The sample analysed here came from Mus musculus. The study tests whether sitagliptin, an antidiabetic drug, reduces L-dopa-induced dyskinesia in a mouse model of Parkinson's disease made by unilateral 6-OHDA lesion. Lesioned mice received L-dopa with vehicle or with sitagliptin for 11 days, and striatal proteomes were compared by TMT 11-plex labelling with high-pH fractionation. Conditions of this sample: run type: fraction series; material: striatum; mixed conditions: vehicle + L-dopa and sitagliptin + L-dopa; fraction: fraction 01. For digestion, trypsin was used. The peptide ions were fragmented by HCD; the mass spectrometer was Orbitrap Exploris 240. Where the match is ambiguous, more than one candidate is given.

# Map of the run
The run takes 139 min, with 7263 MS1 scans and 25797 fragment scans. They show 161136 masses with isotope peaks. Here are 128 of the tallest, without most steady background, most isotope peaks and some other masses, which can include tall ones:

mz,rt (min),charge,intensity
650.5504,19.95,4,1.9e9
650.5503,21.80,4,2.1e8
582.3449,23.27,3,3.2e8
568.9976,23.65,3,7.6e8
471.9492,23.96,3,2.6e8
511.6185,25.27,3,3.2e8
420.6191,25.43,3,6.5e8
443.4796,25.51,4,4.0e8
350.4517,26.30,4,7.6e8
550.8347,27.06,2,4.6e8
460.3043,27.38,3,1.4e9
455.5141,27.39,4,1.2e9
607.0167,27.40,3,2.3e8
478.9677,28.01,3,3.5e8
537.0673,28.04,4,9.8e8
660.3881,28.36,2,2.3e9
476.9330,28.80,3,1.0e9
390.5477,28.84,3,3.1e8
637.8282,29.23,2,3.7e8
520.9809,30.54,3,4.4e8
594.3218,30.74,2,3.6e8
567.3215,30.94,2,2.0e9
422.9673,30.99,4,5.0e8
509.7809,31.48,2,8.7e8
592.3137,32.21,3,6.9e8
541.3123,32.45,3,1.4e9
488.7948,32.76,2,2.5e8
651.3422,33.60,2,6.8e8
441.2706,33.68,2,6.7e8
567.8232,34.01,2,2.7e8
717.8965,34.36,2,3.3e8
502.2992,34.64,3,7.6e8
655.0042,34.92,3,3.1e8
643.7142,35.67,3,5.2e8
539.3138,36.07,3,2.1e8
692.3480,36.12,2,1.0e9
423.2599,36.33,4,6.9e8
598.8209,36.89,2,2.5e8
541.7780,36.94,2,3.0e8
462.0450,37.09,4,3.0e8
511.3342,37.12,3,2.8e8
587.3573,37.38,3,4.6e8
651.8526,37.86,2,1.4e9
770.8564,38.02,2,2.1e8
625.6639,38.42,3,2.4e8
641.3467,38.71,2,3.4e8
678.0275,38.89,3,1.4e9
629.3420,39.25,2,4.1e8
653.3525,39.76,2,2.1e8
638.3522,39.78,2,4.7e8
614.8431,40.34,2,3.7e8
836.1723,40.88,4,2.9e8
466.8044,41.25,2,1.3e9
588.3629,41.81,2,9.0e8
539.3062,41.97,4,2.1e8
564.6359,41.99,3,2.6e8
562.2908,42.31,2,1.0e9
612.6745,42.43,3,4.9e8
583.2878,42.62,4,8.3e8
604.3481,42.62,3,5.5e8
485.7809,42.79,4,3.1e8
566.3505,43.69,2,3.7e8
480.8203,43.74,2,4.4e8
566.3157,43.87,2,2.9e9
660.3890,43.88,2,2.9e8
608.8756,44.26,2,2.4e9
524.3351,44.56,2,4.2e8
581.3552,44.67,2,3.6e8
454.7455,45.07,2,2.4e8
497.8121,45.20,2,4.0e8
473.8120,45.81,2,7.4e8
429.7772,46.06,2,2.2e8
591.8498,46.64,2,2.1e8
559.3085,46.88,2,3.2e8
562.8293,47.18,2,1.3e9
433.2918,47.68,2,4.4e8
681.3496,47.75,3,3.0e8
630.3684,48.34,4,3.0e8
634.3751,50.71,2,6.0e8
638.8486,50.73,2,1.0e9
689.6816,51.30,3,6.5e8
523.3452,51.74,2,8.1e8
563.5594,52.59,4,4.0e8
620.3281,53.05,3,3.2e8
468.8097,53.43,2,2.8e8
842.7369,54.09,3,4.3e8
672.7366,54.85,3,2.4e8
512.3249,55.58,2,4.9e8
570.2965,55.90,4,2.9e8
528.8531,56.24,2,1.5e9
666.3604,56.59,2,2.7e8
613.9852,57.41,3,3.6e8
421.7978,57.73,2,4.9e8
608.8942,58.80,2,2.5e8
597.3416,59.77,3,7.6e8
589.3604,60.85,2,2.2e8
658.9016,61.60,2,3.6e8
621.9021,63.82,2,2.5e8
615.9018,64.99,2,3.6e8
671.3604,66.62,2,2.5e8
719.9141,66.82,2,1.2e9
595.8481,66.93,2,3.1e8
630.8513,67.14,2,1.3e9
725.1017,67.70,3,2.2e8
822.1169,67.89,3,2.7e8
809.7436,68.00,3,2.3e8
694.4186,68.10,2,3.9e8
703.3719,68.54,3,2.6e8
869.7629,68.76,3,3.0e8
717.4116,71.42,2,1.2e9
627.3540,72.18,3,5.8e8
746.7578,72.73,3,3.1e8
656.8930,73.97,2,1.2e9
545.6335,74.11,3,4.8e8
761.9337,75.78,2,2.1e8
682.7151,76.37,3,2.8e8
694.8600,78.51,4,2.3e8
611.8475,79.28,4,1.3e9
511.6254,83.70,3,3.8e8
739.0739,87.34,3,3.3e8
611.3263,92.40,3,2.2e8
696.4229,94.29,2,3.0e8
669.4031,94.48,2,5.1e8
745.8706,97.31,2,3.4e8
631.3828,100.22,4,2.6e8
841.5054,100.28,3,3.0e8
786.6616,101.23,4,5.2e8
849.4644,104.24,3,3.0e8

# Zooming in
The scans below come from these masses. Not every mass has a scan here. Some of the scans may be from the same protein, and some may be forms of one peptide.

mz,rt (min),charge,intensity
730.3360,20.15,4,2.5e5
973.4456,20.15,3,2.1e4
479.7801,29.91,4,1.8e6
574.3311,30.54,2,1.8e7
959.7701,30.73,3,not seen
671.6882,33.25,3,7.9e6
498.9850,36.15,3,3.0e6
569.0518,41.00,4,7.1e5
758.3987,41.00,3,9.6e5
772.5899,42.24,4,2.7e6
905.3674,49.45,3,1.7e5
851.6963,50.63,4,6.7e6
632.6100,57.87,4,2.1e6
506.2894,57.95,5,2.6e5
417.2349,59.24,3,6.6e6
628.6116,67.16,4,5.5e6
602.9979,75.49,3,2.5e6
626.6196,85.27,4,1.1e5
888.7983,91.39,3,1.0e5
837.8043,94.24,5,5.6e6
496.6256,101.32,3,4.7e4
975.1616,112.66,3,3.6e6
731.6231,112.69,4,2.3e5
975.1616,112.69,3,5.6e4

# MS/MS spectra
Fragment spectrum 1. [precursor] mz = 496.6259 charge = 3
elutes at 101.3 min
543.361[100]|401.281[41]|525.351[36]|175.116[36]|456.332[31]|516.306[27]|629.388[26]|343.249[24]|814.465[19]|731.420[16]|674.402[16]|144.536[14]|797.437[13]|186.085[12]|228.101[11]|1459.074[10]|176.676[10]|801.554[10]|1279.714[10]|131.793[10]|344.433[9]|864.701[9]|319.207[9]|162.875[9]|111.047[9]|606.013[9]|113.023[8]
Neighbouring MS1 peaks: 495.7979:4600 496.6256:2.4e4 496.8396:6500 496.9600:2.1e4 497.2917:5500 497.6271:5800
Peak labels:
| m/z | ion |
|---|---|
| 175.116 | y(1)+ +R |
| 401.281 | y(3)+ +LL |
| 516.306 | y(4)+ +D |
| 629.388 | y(5)+ +L |
| 814.465 | y(7)+ +GQ |
| 343.249 | b(1)+ +[TMT6plex]-L |
| 456.332 | b(2)+ +L |
| 543.361 | b(3)+ +S |
| 674.402 | b(4)+ +M |
| 731.420 | b(5)+ +G |
| 797.437 | y(7)-NH3+ |
| 525.351 | b(3)-H2O+ |
| 186.085 | internal GQ |
Sequence: [TMT6plex]-LLSMGQLDLLR, 0.99
Protein: DNA-directed RNA polymerase III subunit RPC6 (Polr3f, Q921X6)

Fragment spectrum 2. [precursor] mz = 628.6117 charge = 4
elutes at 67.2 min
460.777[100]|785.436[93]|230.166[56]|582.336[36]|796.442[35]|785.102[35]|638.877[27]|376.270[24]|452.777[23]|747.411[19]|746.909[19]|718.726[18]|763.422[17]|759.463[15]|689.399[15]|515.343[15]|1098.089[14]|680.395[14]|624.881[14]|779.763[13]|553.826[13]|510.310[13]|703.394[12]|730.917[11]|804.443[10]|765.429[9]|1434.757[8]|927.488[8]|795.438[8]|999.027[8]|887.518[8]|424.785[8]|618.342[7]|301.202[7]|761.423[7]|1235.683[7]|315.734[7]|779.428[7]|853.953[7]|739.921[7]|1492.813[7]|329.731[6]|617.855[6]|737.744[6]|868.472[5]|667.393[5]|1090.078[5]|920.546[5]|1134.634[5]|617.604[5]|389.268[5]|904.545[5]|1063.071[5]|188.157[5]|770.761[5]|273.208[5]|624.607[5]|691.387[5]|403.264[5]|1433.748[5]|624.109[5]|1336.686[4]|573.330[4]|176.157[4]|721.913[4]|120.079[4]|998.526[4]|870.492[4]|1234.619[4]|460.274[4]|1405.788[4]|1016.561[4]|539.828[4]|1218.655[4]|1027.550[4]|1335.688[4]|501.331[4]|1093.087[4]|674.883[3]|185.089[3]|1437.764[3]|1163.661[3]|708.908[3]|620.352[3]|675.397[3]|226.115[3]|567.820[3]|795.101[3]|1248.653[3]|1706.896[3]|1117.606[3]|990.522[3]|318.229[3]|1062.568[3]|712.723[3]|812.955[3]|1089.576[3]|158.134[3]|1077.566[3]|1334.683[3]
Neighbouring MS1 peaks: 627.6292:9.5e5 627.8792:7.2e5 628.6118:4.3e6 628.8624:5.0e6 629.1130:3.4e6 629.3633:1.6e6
Peak labels:
| m/z | ion |
|---|---|
| 376.270 | y(1)+ +K[TMT6plex] |
| 904.545 | y(5)+ |
| 452.777 | y(5)++ |
| 1134.634 | y(7)+ +TE |
| 567.820 | y(7)++ |
| 1235.683 | y(8)+ +T |
| 618.342 | y(8)++ |
| 674.883 | y(9)++ +L |
| 1405.788 | y(10)+ +G |
| 703.394 | y(10)++ |
| 1492.813 | y(11)+ +S |
| 746.909 | y(11)++ |
| 796.442 | y(12)++ +V |
| 1706.896 | y(13)+ +D |
| 853.953 | y(13)++ |
| 927.488 | y(14)++ +F |
| 737.744 | y(15)+++ +K[TMT6plex] |
| 301.202 | b(1)+ +[TMT6plex]-A |
| 329.731 | b(2)++ +K[TMT6plex] |
| 403.264 | b(3)++ +F |
| 920.546 | b(4)+ +D |
| 460.777 | b(4)++ |
| 510.310 | b(5)++ +V |
| 553.826 | b(6)++ +S |
| 1163.661 | b(7)+ +G |
| 582.336 | b(7)++ |
| 638.877 | b(8)++ +L |
| 689.399 | b(9)++ +T |
| 739.921 | b(10)++ +T |
| 804.443 | b(11)++ +E |
| 868.472 | b(12)++ +Q |
| 712.723 | b(15)+++ +MLR |
| 515.343 | y(2)-NH3+ |
| 759.463 | y(4)-NH3+ |
| 887.518 | y(5)-NH3+ |
| 1016.561 | y(6)-NH3+ |
| 1117.606 | y(7)-NH3+ |
| 1218.655 | y(8)-NH3+ |
| 573.330 | b(7)-H2O++ |
| 680.395 | b(9)-H2O++ |
| 730.917 | b(10)-H2O++ |
| 795.438 | b(11)-H2O++ |
| 273.208 | a(1)+ |
| 624.109 | precursor-H2O++++ |
| 620.352 | internal K[TMT6plex]FD |
| 120.079 | imm. F |
| 230.166 | tag ion |
| 747.411 | y(11)++ isotope |
Sequence: [TMT6plex]-AK[TMT6plex]FDVSGLTTEQMLRK[TMT6plex], 0.99
Protein: Exopolyphosphatase PRUNE1 (Prune1, Q8BIW1)

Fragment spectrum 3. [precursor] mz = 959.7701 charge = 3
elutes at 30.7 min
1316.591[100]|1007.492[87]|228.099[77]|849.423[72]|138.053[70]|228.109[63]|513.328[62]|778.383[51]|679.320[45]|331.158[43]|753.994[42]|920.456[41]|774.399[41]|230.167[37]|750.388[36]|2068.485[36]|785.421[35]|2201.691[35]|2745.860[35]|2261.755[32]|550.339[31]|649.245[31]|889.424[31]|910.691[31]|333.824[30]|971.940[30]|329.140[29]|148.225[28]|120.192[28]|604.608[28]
Peak labels:
| m/z | ion |
|---|---|
| 513.328 | y(2)+ +HK[TMT6plex] |
| 774.399 | y(4)+ +C[Carbamidomethyl]T |
| 889.424 | y(5)+ +D |
| 1316.591 | y(9)+ |
| 679.320 | b(4)+ |
| 778.383 | b(5)+ +V |
| 849.423 | b(6)+ +A |
| 920.456 | b(7)+ +A |
| 1007.492 | b(8)+ +S |
| 785.421 | b(6)-CH4SO+ |
| 750.388 | a(5)+ |
| 329.140 | internal QEA |
| 230.167 | tag ion |
Sequence: [TMT6plex]-SM[Oxidation]QSVAASPEQEAPDSQDC[Carbamidomethyl]THK[TMT6plex], 0.90
Protein: Golgin subfamily A member 4 (Golga4, Q91VW5)

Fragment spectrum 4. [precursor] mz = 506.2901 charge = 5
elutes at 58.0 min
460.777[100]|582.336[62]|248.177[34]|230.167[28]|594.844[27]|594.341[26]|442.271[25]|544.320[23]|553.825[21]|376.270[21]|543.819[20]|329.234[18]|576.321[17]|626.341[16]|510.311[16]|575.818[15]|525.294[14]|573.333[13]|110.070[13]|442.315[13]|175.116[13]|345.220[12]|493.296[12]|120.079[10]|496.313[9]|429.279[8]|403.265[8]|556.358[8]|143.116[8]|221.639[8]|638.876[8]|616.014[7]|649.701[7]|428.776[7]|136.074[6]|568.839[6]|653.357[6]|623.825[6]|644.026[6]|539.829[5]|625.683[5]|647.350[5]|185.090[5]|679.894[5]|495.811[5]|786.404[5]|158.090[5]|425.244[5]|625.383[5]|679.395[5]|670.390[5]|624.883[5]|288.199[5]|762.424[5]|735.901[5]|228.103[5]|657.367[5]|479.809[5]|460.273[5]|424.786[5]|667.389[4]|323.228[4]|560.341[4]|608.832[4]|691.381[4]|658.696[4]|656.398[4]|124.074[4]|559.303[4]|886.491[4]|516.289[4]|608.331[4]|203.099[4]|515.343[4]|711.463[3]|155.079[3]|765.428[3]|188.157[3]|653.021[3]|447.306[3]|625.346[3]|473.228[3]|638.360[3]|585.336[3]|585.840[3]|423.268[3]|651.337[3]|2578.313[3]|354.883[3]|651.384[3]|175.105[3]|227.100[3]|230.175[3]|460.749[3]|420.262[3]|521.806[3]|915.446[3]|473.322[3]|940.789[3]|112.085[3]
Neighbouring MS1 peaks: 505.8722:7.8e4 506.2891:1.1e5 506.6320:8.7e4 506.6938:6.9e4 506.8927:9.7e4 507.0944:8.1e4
Against scan 2, this peptide measures about 16.00 Da heavier. The peaks in common include that scan's b(3)++, b(4)++, b(5)++, b(6)++, b(7)++, b(8)++ and y(1)+. Moved by the same mass, divided by the ion's charge: that scan's y(7)++ to 575.818, y(8)++ to 626.341.
Peak labels:
| m/z | ion |
|---|---|
| 376.270 | y(1)+ +K[TMT6plex] |
| 323.228 | y(3)++ +LR |
| 525.294 | y(6)++ +EQM[Oxidation] |
| 575.818 | y(7)++ +T |
| 626.341 | y(8)++ +T |
| 403.265 | b(3)++ +[TMT6plex]-AK[TMT6plex]F |
| 460.777 | b(4)++ +D |
| 510.311 | b(5)++ +V |
| 553.825 | b(6)++ +S |
| 582.336 | b(7)++ +G |
| 638.876 | b(8)++ +L |
| 515.343 | y(2)-NH3+ |
| 493.296 | y(6)-CH4SO++ |
| 516.289 | y(6)-H2O++ |
| 543.819 | y(7)-CH4SO++ |
| 594.341 | y(8)-CH4SO++ |
| 573.333 | b(7)-H2O++ |
| 112.085 | imm. R-NH3 |
| 120.079 | imm. F |
| 230.167 | tag ion |
| 544.320 | y(7)-CH4SO++ isotope |
| 576.321 | y(7)++ isotope |
| 594.844 | y(8)-CH4SO++ isotope |
Sequence: [TMT6plex]-AK[TMT6plex]FDVSGLTTEQM[Oxidation]LRK[TMT6plex], 0.98
Protein: Exopolyphosphatase PRUNE1 (Prune1, Q8BIW1)

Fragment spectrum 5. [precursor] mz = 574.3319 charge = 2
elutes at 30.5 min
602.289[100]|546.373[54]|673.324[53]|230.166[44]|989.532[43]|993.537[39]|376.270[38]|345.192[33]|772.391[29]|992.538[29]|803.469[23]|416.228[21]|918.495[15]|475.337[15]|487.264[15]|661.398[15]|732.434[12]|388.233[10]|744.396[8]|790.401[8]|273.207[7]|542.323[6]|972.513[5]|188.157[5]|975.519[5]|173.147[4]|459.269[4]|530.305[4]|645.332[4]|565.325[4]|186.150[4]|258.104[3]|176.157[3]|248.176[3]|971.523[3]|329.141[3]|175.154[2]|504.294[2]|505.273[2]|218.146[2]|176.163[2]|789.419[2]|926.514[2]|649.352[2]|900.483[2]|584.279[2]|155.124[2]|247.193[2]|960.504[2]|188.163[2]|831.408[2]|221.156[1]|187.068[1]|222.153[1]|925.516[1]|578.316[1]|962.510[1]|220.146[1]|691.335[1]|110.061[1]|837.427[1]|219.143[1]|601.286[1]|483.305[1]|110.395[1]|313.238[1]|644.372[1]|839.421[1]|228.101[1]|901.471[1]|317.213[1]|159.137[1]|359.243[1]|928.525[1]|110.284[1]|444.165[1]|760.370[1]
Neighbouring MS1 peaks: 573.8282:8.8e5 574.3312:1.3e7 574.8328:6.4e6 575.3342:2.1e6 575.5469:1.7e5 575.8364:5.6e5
Peak labels:
| m/z | ion |
|---|---|
| 376.270 | y(1)+ +K[TMT6plex] |
| 475.337 | y(2)+ +V |
| 546.373 | y(3)+ +A |
| 661.398 | y(4)+ +D |
| 732.434 | y(5)+ +A |
| 803.469 | y(6)+ +A |
| 345.192 | b(1)+ +[TMT6plex]-D |
| 416.228 | b(2)+ +A |
| 487.264 | b(3)+ +A |
| 602.289 | b(4)+ +D |
| 673.324 | b(5)+ +A |
| 772.391 | b(6)+ +V |
| 359.243 | y(1)-NH3+ |
| 644.372 | y(4)-NH3+ |
| 584.279 | b(4)-H2O+ |
| 388.233 | a(2)+ |
| 459.269 | a(3)+ |
| 645.332 | a(5)+ |
| 744.396 | a(6)+ |
| 565.325 | precursor-H2O++ |
| 187.068 | internal AD |
| 258.104 | internal AAD |
| 329.141 | internal AADA |
| 230.166 | tag ion |
Sequence: [TMT6plex]-DAADAVK[TMT6plex], 0.99
Protein: a variant or close relative of Calcium/calmodulin-dependent protein kinase type IV (Camk4, P08414)

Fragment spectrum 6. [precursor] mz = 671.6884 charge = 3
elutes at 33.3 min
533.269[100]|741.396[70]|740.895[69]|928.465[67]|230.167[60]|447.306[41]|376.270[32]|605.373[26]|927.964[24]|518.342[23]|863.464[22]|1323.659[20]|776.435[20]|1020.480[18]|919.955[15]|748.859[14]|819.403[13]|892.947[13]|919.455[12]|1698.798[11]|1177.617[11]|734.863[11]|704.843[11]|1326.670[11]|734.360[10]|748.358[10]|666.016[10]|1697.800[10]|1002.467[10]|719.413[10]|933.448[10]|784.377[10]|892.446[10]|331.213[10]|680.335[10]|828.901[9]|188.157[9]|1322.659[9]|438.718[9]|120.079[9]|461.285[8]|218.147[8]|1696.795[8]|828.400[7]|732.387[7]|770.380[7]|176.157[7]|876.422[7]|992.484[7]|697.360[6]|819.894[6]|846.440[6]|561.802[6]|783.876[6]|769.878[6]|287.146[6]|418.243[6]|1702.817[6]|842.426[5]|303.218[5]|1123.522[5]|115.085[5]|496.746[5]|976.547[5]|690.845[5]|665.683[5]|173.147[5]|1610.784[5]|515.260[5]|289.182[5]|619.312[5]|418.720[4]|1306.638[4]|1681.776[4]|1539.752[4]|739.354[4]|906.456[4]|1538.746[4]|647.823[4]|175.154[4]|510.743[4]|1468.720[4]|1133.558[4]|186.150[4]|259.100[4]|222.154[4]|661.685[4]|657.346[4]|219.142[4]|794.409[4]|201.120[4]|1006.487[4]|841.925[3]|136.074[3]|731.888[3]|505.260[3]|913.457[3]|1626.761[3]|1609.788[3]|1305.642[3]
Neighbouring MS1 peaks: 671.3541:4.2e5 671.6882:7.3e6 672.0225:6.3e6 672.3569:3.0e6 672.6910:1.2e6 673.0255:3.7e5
Peak labels:
| m/z | ion |
|---|---|
| 376.270 | y(1)+ +K[TMT6plex] |
| 447.306 | y(2)+ +A |
| 518.342 | y(3)+ +A |
| 605.373 | y(4)+ +S |
| 719.413 | y(5)+ +N |
| 776.435 | y(6)+ +G |
| 863.464 | y(7)+ +S |
| 976.547 | y(8)+ +L |
| 1177.617 | y(11)+ +GGS |
| 740.895 | y(13)++ +FR |
| 841.925 | y(15)++ +SD |
| 331.213 | b(1)+ +[TMT6plex]-T |
| 418.243 | b(2)+ +S |
| 533.269 | b(3)+ +D |
| 680.335 | b(4)+ +F |
| 418.720 | b(5)++ +R |
| 619.312 | b(10)++ |
| 647.823 | b(11)++ +G |
| 704.843 | b(12)++ +N |
| 748.358 | b(13)++ +S |
| 783.876 | b(14)++ +A |
| 819.403 | b(15)++ +A |
| 846.440 | y(7)-NH3+ |
| 731.888 | y(13)-H2O++ |
| 732.387 | y(13)-NH3++ |
| 515.260 | b(3)-H2O+ |
| 876.422 | b(6)-NH3+ |
| 438.718 | b(6)-NH3++ |
| 933.448 | b(7)-NH3+ |
| 1020.480 | b(8)-NH3+ |
| 510.743 | b(8)-NH3++ |
| 1133.558 | b(9)-NH3+ |
| 739.354 | b(13)-H2O++ |
| 303.218 | a(1)+ |
| 665.683 | precursor-H2O+++ |
| 666.016 | precursor-NH3+++ |
| 201.120 | internal SL |
| 259.100 | internal SGN |
| 120.079 | imm. F |
| 230.167 | tag ion |
| 741.396 | y(13)++ isotope |
| 748.859 | b(13)++ isotope |
| 784.377 | b(14)++ isotope |
| 842.426 | y(15)++ isotope |
Sequence: [TMT6plex]-TSDFRGGSLSGNSAAK[TMT6plex], 0.99
Protein: Brefeldin A-inhibited guanine nucleotide-exchange protein 3 (Arfgef3, Q3UGY8)

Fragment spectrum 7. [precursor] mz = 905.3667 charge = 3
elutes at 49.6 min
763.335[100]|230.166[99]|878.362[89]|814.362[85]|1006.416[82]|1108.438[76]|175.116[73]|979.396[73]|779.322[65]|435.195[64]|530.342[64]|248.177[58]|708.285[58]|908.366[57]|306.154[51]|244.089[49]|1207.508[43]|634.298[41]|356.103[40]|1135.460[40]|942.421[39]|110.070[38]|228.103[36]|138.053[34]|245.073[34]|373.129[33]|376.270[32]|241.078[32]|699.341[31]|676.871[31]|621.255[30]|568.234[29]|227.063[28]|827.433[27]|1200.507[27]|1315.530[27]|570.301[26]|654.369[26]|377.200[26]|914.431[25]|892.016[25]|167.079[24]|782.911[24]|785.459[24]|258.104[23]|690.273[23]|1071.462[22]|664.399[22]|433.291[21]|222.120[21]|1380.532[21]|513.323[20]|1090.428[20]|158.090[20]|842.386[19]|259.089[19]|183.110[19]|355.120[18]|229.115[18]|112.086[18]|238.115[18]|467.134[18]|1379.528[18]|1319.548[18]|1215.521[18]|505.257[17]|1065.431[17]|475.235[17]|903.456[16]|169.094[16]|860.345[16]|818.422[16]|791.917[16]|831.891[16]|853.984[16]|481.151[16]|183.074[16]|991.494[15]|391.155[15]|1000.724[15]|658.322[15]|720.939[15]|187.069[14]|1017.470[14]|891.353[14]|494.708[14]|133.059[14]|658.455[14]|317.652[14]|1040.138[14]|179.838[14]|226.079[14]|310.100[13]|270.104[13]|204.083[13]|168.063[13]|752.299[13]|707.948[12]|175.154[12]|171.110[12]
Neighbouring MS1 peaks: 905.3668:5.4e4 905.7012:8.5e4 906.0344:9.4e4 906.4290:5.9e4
Peak labels:
| m/z | ion |
|---|---|
| 175.116 | y(1)+ +R |
| 306.154 | y(2)+ +M |
| 435.195 | y(3)+ +E |
| 621.255 | y(5)+ +AD |
| 708.285 | y(6)+ +S |
| 779.322 | y(7)+ +A |
| 908.366 | y(8)+ +E |
| 979.396 | y(9)+ +A |
| 1108.438 | y(10)+ +E |
| 1207.508 | y(11)+ +V |
| 377.200 | b(1)+ +[TMT6plex]-M[Oxidation] |
| 505.257 | b(2)+ +Q |
| 634.298 | b(3)+ +E |
| 763.335 | b(4)+ +E |
| 878.362 | b(5)+ +D |
| 1006.416 | b(6)+ +Q |
| 1135.460 | b(7)+ +E |
| 1379.528 | b(9)+ +ED |
| 158.090 | y(1)-NH3+ |
| 690.273 | y(6)-H2O+ |
| 1090.428 | y(10)-H2O+ |
| 570.301 | b(3)-CH4SO+ |
| 699.341 | b(4)-CH4SO+ |
| 814.362 | b(5)-CH4SO+ |
| 860.345 | b(5)-H2O+ |
| 942.421 | b(6)-CH4SO+ |
| 1071.462 | b(7)-CH4SO+ |
| 1200.507 | b(8)-CH4SO+ |
| 1315.530 | b(9)-CH4SO+ |
| 355.120 | internal EDQ-H2O |
| 373.129 | internal EDQ |
| 112.086 | imm. R-NH3 |
| 230.166 | tag ion |
| 1380.532 | b(9)+ isotope |
Sequence: [TMT6plex]-M[Oxidation]QEEDQEEDQVEAEASADEMR, 0.99
Protein: Calcium/calmodulin-dependent protein kinase type IV (Camk4, P08414)

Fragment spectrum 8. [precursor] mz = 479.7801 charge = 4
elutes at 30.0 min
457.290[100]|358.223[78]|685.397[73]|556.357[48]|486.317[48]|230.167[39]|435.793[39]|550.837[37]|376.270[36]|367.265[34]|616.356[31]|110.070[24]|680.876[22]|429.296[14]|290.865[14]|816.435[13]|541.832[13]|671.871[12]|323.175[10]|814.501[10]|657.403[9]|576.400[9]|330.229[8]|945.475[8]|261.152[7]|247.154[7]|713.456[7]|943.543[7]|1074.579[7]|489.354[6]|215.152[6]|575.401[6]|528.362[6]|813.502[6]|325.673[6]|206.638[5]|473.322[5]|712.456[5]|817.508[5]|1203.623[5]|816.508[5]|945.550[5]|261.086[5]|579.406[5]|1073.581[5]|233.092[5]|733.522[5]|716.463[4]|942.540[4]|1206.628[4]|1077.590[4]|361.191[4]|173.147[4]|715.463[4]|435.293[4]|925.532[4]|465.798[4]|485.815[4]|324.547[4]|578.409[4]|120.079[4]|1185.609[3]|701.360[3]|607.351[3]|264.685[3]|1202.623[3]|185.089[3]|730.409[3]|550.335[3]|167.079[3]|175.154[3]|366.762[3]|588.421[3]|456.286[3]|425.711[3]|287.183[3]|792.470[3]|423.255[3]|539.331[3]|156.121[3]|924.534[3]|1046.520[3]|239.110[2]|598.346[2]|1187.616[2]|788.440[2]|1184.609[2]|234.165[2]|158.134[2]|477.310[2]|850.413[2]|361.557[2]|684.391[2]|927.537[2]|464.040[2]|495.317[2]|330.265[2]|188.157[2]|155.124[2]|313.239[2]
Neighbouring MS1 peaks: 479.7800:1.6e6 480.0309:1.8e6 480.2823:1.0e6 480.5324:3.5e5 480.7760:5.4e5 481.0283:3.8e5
Peak labels:
| m/z | ion |
|---|---|
| 376.270 | y(1)+ +K[TMT6plex] |
| 733.522 | y(2)+ +K[TMT6plex] |
| 367.265 | y(2)++ |
| 435.793 | y(3)++ +H |
| 290.865 | y(3)+++ |
| 486.317 | y(4)++ +T |
| 324.547 | y(4)+++ |
| 550.837 | y(5)++ +E |
| 616.356 | y(6)++ +M |
| 680.876 | y(7)++ +E |
| 730.409 | y(8)++ +V |
| 358.223 | b(1)+ +[TMT6plex]-Q |
| 457.290 | b(2)+ +V |
| 556.357 | b(3)+ +V |
| 685.397 | b(4)+ +E |
| 816.435 | b(5)+ +M |
| 945.475 | b(6)+ +E |
| 1046.520 | b(7)+ +T |
| 477.310 | y(4)-H2O++ |
| 541.832 | y(5)-H2O++ |
| 607.351 | y(6)-H2O++ |
| 671.871 | y(7)-H2O++ |
| 539.331 | b(3)-NH3+ |
| 330.229 | a(1)+ |
| 429.296 | a(2)+ |
| 528.362 | a(3)+ |
| 657.403 | a(4)+ |
| 788.440 | a(5)+ |
| 233.092 | internal EM-CO |
| 239.110 | internal TH |
| 261.086 | internal EM |
| 495.317 | internal HK[TMT6plex] |
| 110.070 | imm. H |
| 230.167 | tag ion |
Sequence: [TMT6plex]-QVVEMETHK[TMT6plex]K[TMT6plex], 0.99
Protein: Golgin subfamily A member 4 (Golga4, Q91VW5)

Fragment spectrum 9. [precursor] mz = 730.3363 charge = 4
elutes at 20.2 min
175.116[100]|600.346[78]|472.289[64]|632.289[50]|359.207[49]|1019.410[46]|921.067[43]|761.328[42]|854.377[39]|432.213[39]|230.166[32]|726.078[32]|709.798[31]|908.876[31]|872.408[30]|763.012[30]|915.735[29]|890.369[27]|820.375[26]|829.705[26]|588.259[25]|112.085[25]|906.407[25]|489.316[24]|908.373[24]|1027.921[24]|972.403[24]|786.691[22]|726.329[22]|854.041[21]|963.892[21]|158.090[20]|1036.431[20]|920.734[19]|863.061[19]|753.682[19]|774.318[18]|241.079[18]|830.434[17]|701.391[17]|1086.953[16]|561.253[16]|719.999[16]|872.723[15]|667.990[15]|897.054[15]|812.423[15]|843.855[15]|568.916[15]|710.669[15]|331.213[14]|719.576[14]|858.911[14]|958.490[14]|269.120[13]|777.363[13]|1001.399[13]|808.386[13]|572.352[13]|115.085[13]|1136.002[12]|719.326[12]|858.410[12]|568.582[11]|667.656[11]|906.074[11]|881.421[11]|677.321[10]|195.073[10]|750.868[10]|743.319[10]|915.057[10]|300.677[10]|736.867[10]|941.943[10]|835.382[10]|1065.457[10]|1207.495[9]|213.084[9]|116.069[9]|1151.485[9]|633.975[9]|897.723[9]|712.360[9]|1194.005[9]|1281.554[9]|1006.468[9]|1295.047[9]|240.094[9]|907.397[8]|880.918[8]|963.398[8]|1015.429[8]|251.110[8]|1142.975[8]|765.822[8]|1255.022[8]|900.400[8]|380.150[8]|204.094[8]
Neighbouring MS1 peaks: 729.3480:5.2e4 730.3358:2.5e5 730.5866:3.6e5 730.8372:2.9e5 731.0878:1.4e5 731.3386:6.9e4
Peak labels:
| m/z | ion |
|---|---|
| 175.116 | y(1)+ +R |
| 432.213 | y(3)+ +QE |
| 561.253 | y(4)+ +E |
| 632.289 | y(5)+ +A |
| 761.328 | y(6)+ +E |
| 890.369 | y(7)+ +E |
| 1019.410 | y(8)+ +E |
| 588.259 | y(9)++ +R |
| 709.798 | y(11)++ +NE |
| 774.318 | y(12)++ +E |
| 568.582 | y(13)+++ +R |
| 854.041 | y(20)+++ |
| 359.207 | b(1)+ +[TMT6plex]-E |
| 472.289 | b(2)+ +L |
| 600.346 | b(3)+ +Q |
| 830.434 | b(5)+ +ET |
| 958.490 | b(6)+ +Q |
| 750.868 | b(10)++ |
| 872.408 | b(12)++ +NE |
| 633.975 | b(13)+++ +R |
| 719.999 | b(15)+++ +EE |
| 763.012 | b(16)+++ +E |
| 786.691 | b(17)+++ +A |
| 829.705 | b(18)+++ +E |
| 158.090 | y(1)-NH3+ |
| 743.319 | y(6)-H2O+ |
| 1001.399 | y(8)-H2O+ |
| 843.855 | y(13)-NH3++ |
| 908.373 | y(14)-NH3++ |
| 972.403 | y(15)-NH3++ |
| 1036.431 | y(16)-NH3++ |
| 1086.953 | y(17)-NH3++ |
| 1151.485 | y(18)-NH3++ |
| 712.360 | b(4)-NH3+ |
| 812.423 | b(5)-H2O+ |
| 941.943 | b(13)-NH3++ |
| 1006.468 | b(14)-NH3++ |
| 331.213 | a(1)+ |
| 572.352 | a(3)+ |
| 726.078 | precursor-NH3++++ |
| 112.085 | imm. R-NH3 |
| 230.166 | tag ion |
| 568.916 | y(13)+++ isotope |
| 726.329 | precursor-NH3++++ isotope |
| 854.377 | y(20)+++ isotope |
| 908.876 | y(14)-NH3++ isotope |
Sequence: [TMT6plex]-ELQETQQERENEREEEAEQER, 0.99
Protein: Neurosecretory protein VGF (Vgf, Q0VGU4)

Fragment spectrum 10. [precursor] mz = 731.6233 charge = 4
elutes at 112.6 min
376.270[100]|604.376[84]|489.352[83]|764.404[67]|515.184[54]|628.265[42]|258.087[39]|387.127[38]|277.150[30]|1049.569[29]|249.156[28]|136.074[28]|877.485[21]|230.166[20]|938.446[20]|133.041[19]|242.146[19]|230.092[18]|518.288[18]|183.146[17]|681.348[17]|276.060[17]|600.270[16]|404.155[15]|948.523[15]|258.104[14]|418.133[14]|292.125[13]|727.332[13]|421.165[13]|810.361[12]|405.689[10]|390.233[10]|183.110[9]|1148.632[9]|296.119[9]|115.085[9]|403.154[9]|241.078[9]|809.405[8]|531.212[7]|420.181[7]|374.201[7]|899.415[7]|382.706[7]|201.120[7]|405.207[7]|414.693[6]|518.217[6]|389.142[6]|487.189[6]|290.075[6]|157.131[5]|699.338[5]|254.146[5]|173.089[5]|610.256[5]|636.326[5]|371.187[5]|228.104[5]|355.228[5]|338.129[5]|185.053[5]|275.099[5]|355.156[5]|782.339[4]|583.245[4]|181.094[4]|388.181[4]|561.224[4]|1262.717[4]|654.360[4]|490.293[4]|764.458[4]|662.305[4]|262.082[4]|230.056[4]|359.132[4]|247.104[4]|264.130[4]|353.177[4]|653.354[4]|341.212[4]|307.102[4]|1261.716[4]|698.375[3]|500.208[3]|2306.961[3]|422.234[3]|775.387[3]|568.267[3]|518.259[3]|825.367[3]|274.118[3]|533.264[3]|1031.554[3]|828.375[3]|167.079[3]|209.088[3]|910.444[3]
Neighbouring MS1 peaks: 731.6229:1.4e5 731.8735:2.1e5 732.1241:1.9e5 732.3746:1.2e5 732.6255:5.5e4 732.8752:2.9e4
Peak labels:
| m/z | ion |
|---|---|
| 376.270 | y(1)+ +K[TMT6plex] |
| 489.352 | y(2)+ +I |
| 604.376 | y(3)+ +D |
| 764.404 | y(4)+ +C[Carbamidomethyl] |
| 382.706 | y(4)++ |
| 877.485 | y(5)+ +L |
| 948.523 | y(6)+ +A |
| 1049.569 | y(7)+ +T |
| 1148.632 | y(8)+ +V |
| 1261.716 | y(9)+ +L |
| 277.150 | b(2)+ +YL |
| 390.233 | b(3)+ +L |
| 518.288 | b(4)+ +Q |
| 681.348 | b(5)+ +Y |
| 809.405 | b(6)+ +Q |
| 938.446 | b(7)+ +E |
| 1031.554 | y(7)-H2O+ |
| 249.156 | a(2)+ |
| 490.293 | a(4)+ |
| 653.354 | a(5)+ |
| 173.089 | internal TA |
| 183.110 | internal VT-H2O |
| 201.120 | internal VT |
| 230.092 | internal PC[Carbamidomethyl]-CO |
| 242.146 | internal LQ |
| 258.087 | internal PC[Carbamidomethyl] |
| 258.104 | internal QE |
| 262.082 | internal C[Carbamidomethyl]E-CO |
| 264.130 | internal QY-CO |
| 274.118 | internal LC[Carbamidomethyl] |
| 276.060 | internal C[Carbamidomethyl]D |
| 290.075 | internal C[Carbamidomethyl]E |
| 292.125 | internal QY |
| 341.212 | internal QLV |
| 353.177 | internal EQL-H2O |
| 355.156 | internal QEP |
| 355.228 | internal LLQ |
| 371.187 | internal EQL |
| 387.127 | internal PC[Carbamidomethyl]E |
| 389.142 | internal LC[Carbamidomethyl]D |
| 403.154 | internal YQE-H2O |
| 405.207 | internal LQY |
| 418.133 | internal C[Carbamidomethyl]EQ |
| 420.181 | internal QYQ |
| 421.165 | internal YQE |
| 500.208 | internal IPC[Carbamidomethyl]E |
| 515.184 | internal PC[Carbamidomethyl]EQ |
| 518.217 | internal YQEP |
| 531.212 | internal C[Carbamidomethyl]EQL |
| 533.264 | internal LQYQ |
| 628.265 | internal PC[Carbamidomethyl]EQL |
| 727.332 | internal PC[Carbamidomethyl]EQLV |
| 133.041 | imm. C(cam) |
| 136.074 | imm. Y |
| 230.166 | tag ion |
| 1262.717 | y(9)+ isotope |
Sequence: YLLQYQEPIPC[Carbamidomethyl]EQLVTALC[Carbamidomethyl]DIK[TMT6plex], 0.99
Protein: Proteasome subunit alpha type-4 (Psma4, Q9R1P0)

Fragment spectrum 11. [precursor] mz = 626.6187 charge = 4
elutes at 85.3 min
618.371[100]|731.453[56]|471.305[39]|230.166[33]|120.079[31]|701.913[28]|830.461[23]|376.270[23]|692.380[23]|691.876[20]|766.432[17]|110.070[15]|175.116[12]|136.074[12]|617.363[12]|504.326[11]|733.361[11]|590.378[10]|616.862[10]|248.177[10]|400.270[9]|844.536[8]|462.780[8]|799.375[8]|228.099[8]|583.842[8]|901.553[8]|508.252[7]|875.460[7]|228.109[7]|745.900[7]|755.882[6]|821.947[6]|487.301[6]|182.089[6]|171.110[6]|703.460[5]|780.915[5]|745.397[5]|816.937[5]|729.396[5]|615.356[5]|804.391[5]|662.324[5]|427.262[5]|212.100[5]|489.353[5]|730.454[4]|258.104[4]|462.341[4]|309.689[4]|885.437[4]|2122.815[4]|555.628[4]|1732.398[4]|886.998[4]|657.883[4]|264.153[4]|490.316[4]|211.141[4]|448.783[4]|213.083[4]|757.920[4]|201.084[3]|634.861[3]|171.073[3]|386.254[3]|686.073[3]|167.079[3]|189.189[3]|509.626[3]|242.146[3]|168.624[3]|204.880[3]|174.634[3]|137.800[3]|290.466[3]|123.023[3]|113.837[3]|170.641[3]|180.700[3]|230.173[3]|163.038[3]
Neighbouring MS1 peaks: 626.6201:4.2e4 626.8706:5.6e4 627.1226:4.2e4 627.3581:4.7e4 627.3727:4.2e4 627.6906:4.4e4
Peak labels:
| m/z | ion |
|---|---|
| 376.270 | y(1)+ +K[TMT6plex] |
| 504.326 | y(2)+ +Q |
| 309.689 | y(3)++ +N |
| 875.460 | y(5)+ +EQ |
| 616.862 | y(6)++ +K[TMT6plex] |
| 701.913 | y(8)++ +GI |
| 766.432 | y(9)++ +E |
| 830.461 | y(11)++ +GA |
| 886.998 | y(12)++ +L |
| 400.270 | b(2)+ +[TMT6plex]-GL |
| 471.305 | b(3)+ +A |
| 618.371 | b(4)+ +F |
| 731.453 | b(5)+ +I |
| 844.536 | b(6)+ +L |
| 901.553 | b(7)+ +G |
| 487.301 | y(2)-NH3+ |
| 729.396 | y(4)-NH3+ |
| 757.920 | y(9)-NH3++ |
| 821.947 | y(11)-NH3++ |
| 590.378 | a(4)+ |
| 703.460 | a(5)+ |
| 171.110 | internal LG |
| 201.084 | internal AE |
| 242.146 | internal LGA |
| 258.104 | internal EQ |
| 615.356 | internal K[TMT6plex]EQ |
| 120.079 | imm. F |
| 230.166 | tag ion |
| 617.363 | y(6)++ isotope |
Sequence: [TMT6plex]-GLAFILGAEGIK[TMT6plex]EQNQK[TMT6plex], 0.99
Protein: Brefeldin A-inhibited guanine nucleotide-exchange protein 3 (Arfgef3, Q3UGY8)

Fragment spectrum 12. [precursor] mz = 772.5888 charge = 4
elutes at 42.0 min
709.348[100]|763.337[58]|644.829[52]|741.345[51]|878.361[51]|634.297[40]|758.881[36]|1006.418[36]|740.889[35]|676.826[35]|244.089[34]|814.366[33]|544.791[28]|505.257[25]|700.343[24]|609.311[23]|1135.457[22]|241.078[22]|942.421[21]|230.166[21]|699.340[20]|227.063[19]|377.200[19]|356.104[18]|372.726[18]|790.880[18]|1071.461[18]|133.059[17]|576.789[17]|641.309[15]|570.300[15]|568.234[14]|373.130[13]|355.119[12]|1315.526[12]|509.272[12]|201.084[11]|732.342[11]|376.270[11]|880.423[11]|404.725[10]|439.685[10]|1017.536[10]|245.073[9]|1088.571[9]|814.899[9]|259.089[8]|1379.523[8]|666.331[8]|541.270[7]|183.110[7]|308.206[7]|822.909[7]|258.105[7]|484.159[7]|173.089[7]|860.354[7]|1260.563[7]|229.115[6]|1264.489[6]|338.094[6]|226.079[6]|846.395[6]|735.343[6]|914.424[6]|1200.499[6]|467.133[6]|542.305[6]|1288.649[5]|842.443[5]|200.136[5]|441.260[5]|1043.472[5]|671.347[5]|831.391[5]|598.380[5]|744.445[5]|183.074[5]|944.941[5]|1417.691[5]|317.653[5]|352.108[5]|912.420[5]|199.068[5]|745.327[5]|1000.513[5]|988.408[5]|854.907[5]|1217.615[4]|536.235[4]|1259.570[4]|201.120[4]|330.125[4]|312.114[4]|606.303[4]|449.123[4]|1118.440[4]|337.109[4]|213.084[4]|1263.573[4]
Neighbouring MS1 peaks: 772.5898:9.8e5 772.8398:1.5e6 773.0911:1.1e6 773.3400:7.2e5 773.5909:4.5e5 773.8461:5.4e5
Relative to scan 7, this peptide measures about 373.25 Da heavier. Shared peaks include that scan's b(1)+, b(2)+, b(3)+, b(4)+, b(5)+, b(6)+, b(7)+ and b(9)+.
Peak labels:
| m/z | ion |
|---|---|
| 376.270 | y(1)+ +K[TMT6plex] |
| 404.725 | y(4)++ +EM[Oxidation]R |
| 541.270 | y(7)++ +SAD |
| 576.789 | y(8)++ +A |
| 641.309 | y(9)++ +E |
| 676.826 | y(10)++ +A |
| 741.345 | y(11)++ +E |
| 790.880 | y(12)++ +V |
| 854.907 | y(13)++ +Q |
| 912.420 | y(14)++ +D |
| 377.200 | b(1)+ +[TMT6plex]-M[Oxidation] |
| 505.257 | b(2)+ +Q |
| 634.297 | b(3)+ +E |
| 763.337 | b(4)+ +E |
| 878.361 | b(5)+ +D |
| 1006.418 | b(6)+ +Q |
| 1135.457 | b(7)+ +E |
| 1264.489 | b(8)+ +E |
| 1379.523 | b(9)+ +D |
| 744.445 | y(4)-CH4SO+ |
| 372.726 | y(4)-CH4SO++ |
| 1017.536 | y(7)-CH4SO+ |
| 509.272 | y(7)-CH4SO++ |
| 1088.571 | y(8)-CH4SO+ |
| 544.791 | y(8)-CH4SO++ |
| 1217.615 | y(9)-CH4SO+ |
| 609.311 | y(9)-CH4SO++ |
| 1288.649 | y(10)-CH4SO+ |
| 644.829 | y(10)-CH4SO++ |
| 1417.691 | y(11)-CH4SO+ |
| 709.348 | y(11)-CH4SO++ |
| 732.342 | y(11)-H2O++ |
| 758.881 | y(12)-CH4SO++ |
| 822.909 | y(13)-CH4SO++ |
| 846.395 | y(13)-NH3++ |
| 880.423 | y(14)-CH4SO++ |
| 441.260 | b(2)-CH4SO+ |
| 570.300 | b(3)-CH4SO+ |
| 699.340 | b(4)-CH4SO+ |
| 745.327 | b(4)-H2O+ |
| 814.366 | b(5)-CH4SO+ |
| 860.354 | b(5)-H2O+ |
| 942.421 | b(6)-CH4SO+ |
| 988.408 | b(6)-H2O+ |
| 1071.461 | b(7)-CH4SO+ |
| 1118.440 | b(7)-NH3+ |
| 1200.499 | b(8)-CH4SO+ |
| 1315.526 | b(9)-CH4SO+ |
| 606.303 | a(3)+ |
| 735.343 | a(4)+ |
| 312.114 | internal EAE-H2O |
| 330.125 | internal EAE |
| 355.119 | internal EDQ-H2O |
| 373.130 | internal EDQ |
| 230.166 | tag ion |
Sequence: [TMT6plex]-M[Oxidation]QEEDQEEDQVEAEASADEM[Oxidation]RK[TMT6plex], 0.99
Protein: Calcium/calmodulin-dependent protein kinase type IV (Camk4, P08414)

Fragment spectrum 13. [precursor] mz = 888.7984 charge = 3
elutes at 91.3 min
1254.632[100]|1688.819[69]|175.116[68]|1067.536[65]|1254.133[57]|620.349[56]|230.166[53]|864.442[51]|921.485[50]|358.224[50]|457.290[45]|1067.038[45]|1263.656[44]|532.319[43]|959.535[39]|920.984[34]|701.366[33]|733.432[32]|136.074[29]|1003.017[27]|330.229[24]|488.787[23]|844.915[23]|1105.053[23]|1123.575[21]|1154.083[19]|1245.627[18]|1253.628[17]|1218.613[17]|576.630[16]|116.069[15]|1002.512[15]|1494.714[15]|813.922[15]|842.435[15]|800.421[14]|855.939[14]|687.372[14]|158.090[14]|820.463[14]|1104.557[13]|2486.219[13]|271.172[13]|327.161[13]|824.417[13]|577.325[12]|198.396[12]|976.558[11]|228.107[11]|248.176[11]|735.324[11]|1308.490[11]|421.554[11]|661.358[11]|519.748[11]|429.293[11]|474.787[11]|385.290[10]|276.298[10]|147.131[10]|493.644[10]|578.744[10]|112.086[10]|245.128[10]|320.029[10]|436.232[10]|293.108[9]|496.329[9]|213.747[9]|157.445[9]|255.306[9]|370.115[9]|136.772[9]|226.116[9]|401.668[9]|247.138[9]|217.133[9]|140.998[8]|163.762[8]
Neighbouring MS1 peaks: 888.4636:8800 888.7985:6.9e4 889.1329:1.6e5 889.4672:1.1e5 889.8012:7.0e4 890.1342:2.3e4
Peak labels:
| m/z | ion |
|---|---|
| 175.116 | y(1)+ +R |
| 532.319 | y(4)+ +LML |
| 661.358 | y(5)+ +E |
| 824.417 | y(6)+ +Y |
| 1263.656 | y(10)+ |
| 1494.714 | y(12)+ +AC[Carbamidomethyl] |
| 1688.819 | y(14)+ +PP |
| 844.915 | y(14)++ |
| 1104.557 | y(18)++ |
| 1154.083 | y(19)++ +V |
| 358.224 | b(1)+ +[TMT6plex]-Q |
| 457.290 | b(2)+ +V |
| 620.349 | b(3)+ +Y |
| 733.432 | b(4)+ +L |
| 820.463 | b(5)+ +S |
| 976.558 | b(6)+ +R |
| 488.787 | b(6)++ |
| 701.366 | b(10)++ |
| 813.922 | b(12)++ +PQ |
| 864.442 | b(13)++ +T |
| 920.984 | b(14)++ +L |
| 1002.512 | b(15)++ +Y |
| 1067.038 | b(16)++ +E |
| 1123.575 | b(17)++ +L |
| 1245.627 | b(19)++ +ML |
| 158.090 | y(1)-NH3+ |
| 271.172 | y(2)-NH3+ |
| 959.535 | b(6)-NH3+ |
| 577.325 | b(8)-NH3++ |
| 855.939 | b(13)-NH3++ |
| 330.229 | a(1)+ |
| 429.293 | a(2)+ |
| 217.133 | internal LM-CO |
| 226.116 | internal PQ |
| 245.128 | internal LM |
| 293.108 | internal YE |
| 327.161 | internal PQT |
| 112.086 | imm. R-NH3 |
| 136.074 | imm. Y |
| 230.166 | tag ion |
| 921.485 | b(14)++ isotope |
| 1003.017 | b(15)++ isotope |
| 1067.536 | b(16)++ isotope |
| 1105.053 | y(18)++ isotope |
Sequence: [TMT6plex]-QVYLSRPPAC[Carbamidomethyl]PQTLYELMLR, 0.99
Protein: Epithelial discoidin domain-containing receptor 1 (Ddr1, Q03146)

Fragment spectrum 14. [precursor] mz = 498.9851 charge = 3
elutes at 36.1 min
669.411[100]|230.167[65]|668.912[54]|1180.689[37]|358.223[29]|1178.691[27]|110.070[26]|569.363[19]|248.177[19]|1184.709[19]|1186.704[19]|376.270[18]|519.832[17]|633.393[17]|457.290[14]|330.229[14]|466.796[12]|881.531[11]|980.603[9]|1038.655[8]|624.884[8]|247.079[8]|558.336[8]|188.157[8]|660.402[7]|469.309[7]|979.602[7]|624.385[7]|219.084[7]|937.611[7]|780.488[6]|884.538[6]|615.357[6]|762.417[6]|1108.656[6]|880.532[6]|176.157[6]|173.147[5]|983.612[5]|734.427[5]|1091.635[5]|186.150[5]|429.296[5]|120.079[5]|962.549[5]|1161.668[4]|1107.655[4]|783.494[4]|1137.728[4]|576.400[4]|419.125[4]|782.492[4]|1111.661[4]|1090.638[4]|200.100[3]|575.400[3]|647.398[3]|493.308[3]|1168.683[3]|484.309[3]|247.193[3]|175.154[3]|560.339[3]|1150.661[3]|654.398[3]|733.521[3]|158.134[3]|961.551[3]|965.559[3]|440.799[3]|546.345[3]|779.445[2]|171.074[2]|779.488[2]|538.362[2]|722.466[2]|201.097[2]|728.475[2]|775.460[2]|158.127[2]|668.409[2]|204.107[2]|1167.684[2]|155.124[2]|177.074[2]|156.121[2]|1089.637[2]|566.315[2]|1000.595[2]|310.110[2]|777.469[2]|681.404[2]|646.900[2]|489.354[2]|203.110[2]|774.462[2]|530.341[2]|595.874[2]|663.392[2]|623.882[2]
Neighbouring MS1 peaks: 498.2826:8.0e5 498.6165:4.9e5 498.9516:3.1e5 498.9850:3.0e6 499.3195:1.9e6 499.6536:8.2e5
Peak labels:
| m/z | ion |
|---|---|
| 376.270 | y(1)+ +K[TMT6plex] |
| 733.521 | y(2)+ +K[TMT6plex] |
| 440.799 | y(3)++ +F |
| 937.611 | y(4)+ +G |
| 469.309 | y(4)++ |
| 1038.655 | y(5)+ +T |
| 519.832 | y(5)++ |
| 1137.728 | y(6)+ +V |
| 569.363 | y(6)++ |
| 358.223 | b(1)+ +[TMT6plex]-Q |
| 457.290 | b(2)+ +V |
| 558.336 | b(3)+ +T |
| 615.357 | b(4)+ +G |
| 762.417 | b(5)+ +F |
| 560.339 | b(6)++ +K[TMT6plex] |
| 330.229 | a(1)+ |
| 429.296 | a(2)+ |
| 530.341 | a(3)+ |
| 734.427 | a(5)+ |
| 493.308 | precursor-NH3+++ |
| 663.392 | internal TGFK[TMT6plex] |
| 120.079 | imm. F |
| 230.167 | tag ion |
Sequence: [TMT6plex]-QVTGFK[TMT6plex]K[TMT6plex], 0.99
Protein: Sorting nexin-18 (Snx18, Q91ZR2)

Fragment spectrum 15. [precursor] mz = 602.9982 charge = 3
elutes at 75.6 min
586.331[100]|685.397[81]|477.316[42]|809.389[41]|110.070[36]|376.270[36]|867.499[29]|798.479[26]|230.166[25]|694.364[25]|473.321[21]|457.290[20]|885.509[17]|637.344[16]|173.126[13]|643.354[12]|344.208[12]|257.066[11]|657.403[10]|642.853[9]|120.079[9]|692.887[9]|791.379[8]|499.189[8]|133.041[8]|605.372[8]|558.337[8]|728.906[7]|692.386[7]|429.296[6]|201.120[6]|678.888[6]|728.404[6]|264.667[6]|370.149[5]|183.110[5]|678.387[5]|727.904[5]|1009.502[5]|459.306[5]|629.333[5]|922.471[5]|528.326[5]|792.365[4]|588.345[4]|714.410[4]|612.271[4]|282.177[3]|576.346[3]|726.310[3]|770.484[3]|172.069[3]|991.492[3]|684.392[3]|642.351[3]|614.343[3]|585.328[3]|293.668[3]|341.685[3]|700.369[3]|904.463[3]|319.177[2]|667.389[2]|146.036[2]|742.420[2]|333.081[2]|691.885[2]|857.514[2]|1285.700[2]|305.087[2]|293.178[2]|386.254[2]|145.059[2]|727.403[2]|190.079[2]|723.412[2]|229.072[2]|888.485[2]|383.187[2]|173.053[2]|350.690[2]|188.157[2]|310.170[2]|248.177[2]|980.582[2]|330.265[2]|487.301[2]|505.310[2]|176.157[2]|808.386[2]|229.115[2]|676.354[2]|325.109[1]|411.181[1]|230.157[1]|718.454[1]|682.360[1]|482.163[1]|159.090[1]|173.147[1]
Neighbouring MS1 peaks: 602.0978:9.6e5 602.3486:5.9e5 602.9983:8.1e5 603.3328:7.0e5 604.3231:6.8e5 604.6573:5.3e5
Peak labels:
| m/z | ion |
|---|---|
| 376.270 | y(1)+ +K[TMT6plex] |
| 477.316 | y(2)+ +T |
| 637.344 | y(3)+ +C[Carbamidomethyl] |
| 319.177 | y(3)++ |
| 694.364 | y(4)+ +G |
| 809.389 | y(5)+ +N[Deamidated] |
| 922.471 | y(6)+ +L |
| 1009.502 | y(7)+ +S |
| 344.208 | b(1)+ +[TMT6plex]-N |
| 457.290 | b(2)+ +I |
| 586.331 | b(3)+ +E |
| 685.397 | b(4)+ +V |
| 798.479 | b(5)+ +L |
| 885.509 | b(6)+ +S |
| 459.306 | y(2)-H2O+ |
| 230.157 | y(2)-H2O++ |
| 310.170 | y(3)-H2O++ |
| 676.354 | y(4)-H2O+ |
| 791.379 | y(5)-H2O+ |
| 792.365 | y(5)-NH3+ |
| 904.463 | y(6)-H2O+ |
| 991.492 | y(7)-H2O+ |
| 667.389 | b(4)-H2O+ |
| 867.499 | b(6)-H2O+ |
| 980.582 | b(7)-H2O+ |
| 429.296 | a(2)+ |
| 558.337 | a(3)+ |
| 657.403 | a(4)+ |
| 770.484 | a(5)+ |
| 857.514 | a(6)+ |
| 145.059 | internal N[Deamidated]G-CO |
| 173.053 | internal N[Deamidated]G |
| 173.126 | internal LS-CO |
| 183.110 | internal LS-H2O |
| 201.120 | internal LS |
| 229.115 | internal EV |
| 333.081 | internal N[Deamidated]GC[Carbamidomethyl] |
| 133.041 | imm. C(cam) |
| 230.166 | tag ion |
Sequence: [TMT6plex]-NIEVLSLN[Deamidated]GC[Carbamidomethyl]TK[TMT6plex], 0.99
Protein: F-box/LRR-repeat protein 20 (Fbxl20, Q9CZV8)

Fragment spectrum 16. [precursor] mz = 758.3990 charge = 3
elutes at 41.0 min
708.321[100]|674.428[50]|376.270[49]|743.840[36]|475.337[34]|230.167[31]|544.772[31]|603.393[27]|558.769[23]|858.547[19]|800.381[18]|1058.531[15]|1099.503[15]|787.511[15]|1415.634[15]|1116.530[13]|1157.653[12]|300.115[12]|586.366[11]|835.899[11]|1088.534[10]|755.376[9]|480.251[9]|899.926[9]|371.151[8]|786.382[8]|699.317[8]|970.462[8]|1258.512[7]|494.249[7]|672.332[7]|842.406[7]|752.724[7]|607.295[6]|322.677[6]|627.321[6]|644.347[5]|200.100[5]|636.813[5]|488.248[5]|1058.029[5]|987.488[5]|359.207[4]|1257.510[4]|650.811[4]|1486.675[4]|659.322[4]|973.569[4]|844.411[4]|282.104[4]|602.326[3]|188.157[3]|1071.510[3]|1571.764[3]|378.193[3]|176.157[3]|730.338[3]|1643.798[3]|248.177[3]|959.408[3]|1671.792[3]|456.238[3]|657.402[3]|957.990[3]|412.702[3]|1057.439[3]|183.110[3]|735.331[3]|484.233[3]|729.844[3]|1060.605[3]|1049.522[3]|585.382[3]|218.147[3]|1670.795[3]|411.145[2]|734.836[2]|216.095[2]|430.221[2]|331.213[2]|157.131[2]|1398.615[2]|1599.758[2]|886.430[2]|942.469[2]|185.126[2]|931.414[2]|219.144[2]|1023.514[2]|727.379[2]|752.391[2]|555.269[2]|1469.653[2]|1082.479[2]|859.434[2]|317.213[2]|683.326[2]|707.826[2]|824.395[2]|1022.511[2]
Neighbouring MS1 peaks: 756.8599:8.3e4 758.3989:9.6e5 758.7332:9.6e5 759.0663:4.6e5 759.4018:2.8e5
Peak labels:
| m/z | ion |
|---|---|
| 376.270 | y(1)+ +K[TMT6plex] |
| 475.337 | y(2)+ +V |
| 603.393 | y(3)+ +Q |
| 674.428 | y(4)+ +A |
| 787.511 | y(5)+ +L |
| 858.547 | y(6)+ +A |
| 973.569 | y(7)+ +D |
| 1060.605 | y(8)+ +S |
| 1157.653 | y(9)+ +P |
| 957.990 | y(15)++ |
| 359.207 | b(1)+ +[TMT6plex]-E |
| 488.248 | b(2)+ +E |
| 644.347 | b(3)+ +R |
| 322.677 | b(3)++ |
| 859.434 | b(5)+ +QS |
| 430.221 | b(5)++ |
| 987.488 | b(6)+ +Q |
| 494.249 | b(6)++ |
| 1116.530 | b(7)+ +E |
| 558.769 | b(7)++ |
| 607.295 | b(8)++ +P |
| 650.811 | b(9)++ +S |
| 1415.634 | b(10)+ +D |
| 708.321 | b(10)++ |
| 1486.675 | b(11)+ +A |
| 743.840 | b(11)++ |
| 1599.758 | b(12)+ +L |
| 800.381 | b(12)++ |
| 1670.795 | b(13)+ +A |
| 835.899 | b(13)++ |
| 899.926 | b(14)++ +Q |
| 585.382 | y(3)-H2O+ |
| 586.366 | y(3)-NH3+ |
| 657.402 | y(4)-NH3+ |
| 627.321 | b(3)-NH3+ |
| 755.376 | b(4)-NH3+ |
| 378.193 | b(4)-NH3++ |
| 842.406 | b(5)-NH3+ |
| 970.462 | b(6)-NH3+ |
| 1099.503 | b(7)-NH3+ |
| 1398.615 | b(10)-NH3+ |
| 699.317 | b(10)-H2O++ |
| 1469.653 | b(11)-NH3+ |
| 734.836 | b(11)-H2O++ |
| 735.331 | b(11)-NH3++ |
| 331.213 | a(1)+ |
| 1088.534 | a(7)+ |
| 1571.764 | a(12)+ |
| 752.391 | precursor-H2O+++ |
| 752.724 | precursor-NH3+++ |
| 157.131 | internal AL-CO |
| 185.126 | internal AL |
| 200.100 | internal AQ |
| 216.095 | internal QS |
| 282.104 | internal PSD-H2O |
| 300.115 | internal PSD |
| 371.151 | internal PSDA |
| 484.233 | internal PSDAL |
| 555.269 | internal PSDALA |
| 230.167 | tag ion |
| 1671.792 | b(13)+ isotope |
Sequence: [TMT6plex]-EERQSQEPSDALAQVK[TMT6plex], 0.99
Protein: Brefeldin A-inhibited guanine nucleotide-exchange protein 3 (Arfgef3, Q3UGY8)

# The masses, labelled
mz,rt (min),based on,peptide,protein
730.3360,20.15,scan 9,[TMT6plex]-ELQETQQERENEREEEAEQER,Vgf
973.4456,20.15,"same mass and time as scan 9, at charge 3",[TMT6plex]-ELQETQQERENEREEEAEQER,Vgf
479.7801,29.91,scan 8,[TMT6plex]-QVVEMETHK[TMT6plex]K[TMT6plex],Golga4
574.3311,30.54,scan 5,[TMT6plex]-DAADAVK[TMT6plex],a variant or close relative of Camk4
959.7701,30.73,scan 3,[TMT6plex]-SM[Oxidation]QSVAASPEQEAPDSQDC[Carbamidomethyl]THK[TMT6plex],Golga4
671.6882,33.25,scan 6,[TMT6plex]-TSDFRGGSLSGNSAAK[TMT6plex],Arfgef3
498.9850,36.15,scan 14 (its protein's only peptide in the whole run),[TMT6plex]-QVTGFK[TMT6plex]K[TMT6plex],Snx18 (rests on one peptide)
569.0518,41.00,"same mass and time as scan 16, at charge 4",[TMT6plex]-EERQSQEPSDALAQVK[TMT6plex],Arfgef3
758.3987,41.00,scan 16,[TMT6plex]-EERQSQEPSDALAQVK[TMT6plex],Arfgef3
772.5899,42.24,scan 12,[TMT6plex]-M[Oxidation]QEEDQEEDQVEAEASADEM[Oxidation]RK[TMT6plex],Camk4
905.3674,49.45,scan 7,[TMT6plex]-M[Oxidation]QEEDQEEDQVEAEASADEMR,Camk4
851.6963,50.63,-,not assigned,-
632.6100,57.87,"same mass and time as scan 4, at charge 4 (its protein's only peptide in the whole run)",[TMT6plex]-AK[TMT6plex]FDVSGLTTEQM[Oxidation]LRK[TMT6plex],Prune1 (rests on one peptide)
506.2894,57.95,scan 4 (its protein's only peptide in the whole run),[TMT6plex]-AK[TMT6plex]FDVSGLTTEQM[Oxidation]LRK[TMT6plex],Prune1 (rests on one peptide)
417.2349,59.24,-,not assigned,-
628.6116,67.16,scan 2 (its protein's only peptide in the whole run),[TMT6plex]-AK[TMT6plex]FDVSGLTTEQMLRK[TMT6plex],Prune1 (rests on one peptide)
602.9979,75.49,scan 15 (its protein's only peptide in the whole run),[TMT6plex]-NIEVLSLN[Deamidated]GC[Carbamidomethyl]TK[TMT6plex],Fbxl20 (rests on one peptide)
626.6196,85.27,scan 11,[TMT6plex]-GLAFILGAEGIK[TMT6plex]EQNQK[TMT6plex],Arfgef3
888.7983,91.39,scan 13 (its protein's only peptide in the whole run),[TMT6plex]-QVYLSRPPAC[Carbamidomethyl]PQTLYELMLR,Ddr1 (rests on one peptide)
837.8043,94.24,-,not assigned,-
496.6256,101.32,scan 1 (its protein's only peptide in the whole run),[TMT6plex]-LLSMGQLDLLR,Polr3f (rests on one peptide)
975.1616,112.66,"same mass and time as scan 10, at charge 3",YLLQYQEPIPC[Carbamidomethyl]EQLVTALC[Carbamidomethyl]DIK[TMT6plex],Psma4
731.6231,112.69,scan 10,YLLQYQEPIPC[Carbamidomethyl]EQLVTALC[Carbamidomethyl]DIK[TMT6plex],Psma4
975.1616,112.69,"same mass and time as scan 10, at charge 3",YLLQYQEPIPC[Carbamidomethyl]EQLVTALC[Carbamidomethyl]DIK[TMT6plex],Psma4

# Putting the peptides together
- Scans 3 and 8: 2 peptides of Golgin subfamily A member 4 (Golga4, Q91VW5). These scans cover residues 861-870 and 1726-1747 of its 2238 residues.
- Scans 5, 7 and 12: 3 peptides of Calcium/calmodulin-dependent protein kinase type IV (Camk4, P08414) or of its close relatives.
- Scans 6, 11 and 16: 3 peptides of Brefeldin A-inhibited guanine nucleotide-exchange protein 3 (Arfgef3, Q3UGY8). These scans cover residues 886-902, 948-963 and 1092-1107 of its 2170 residues.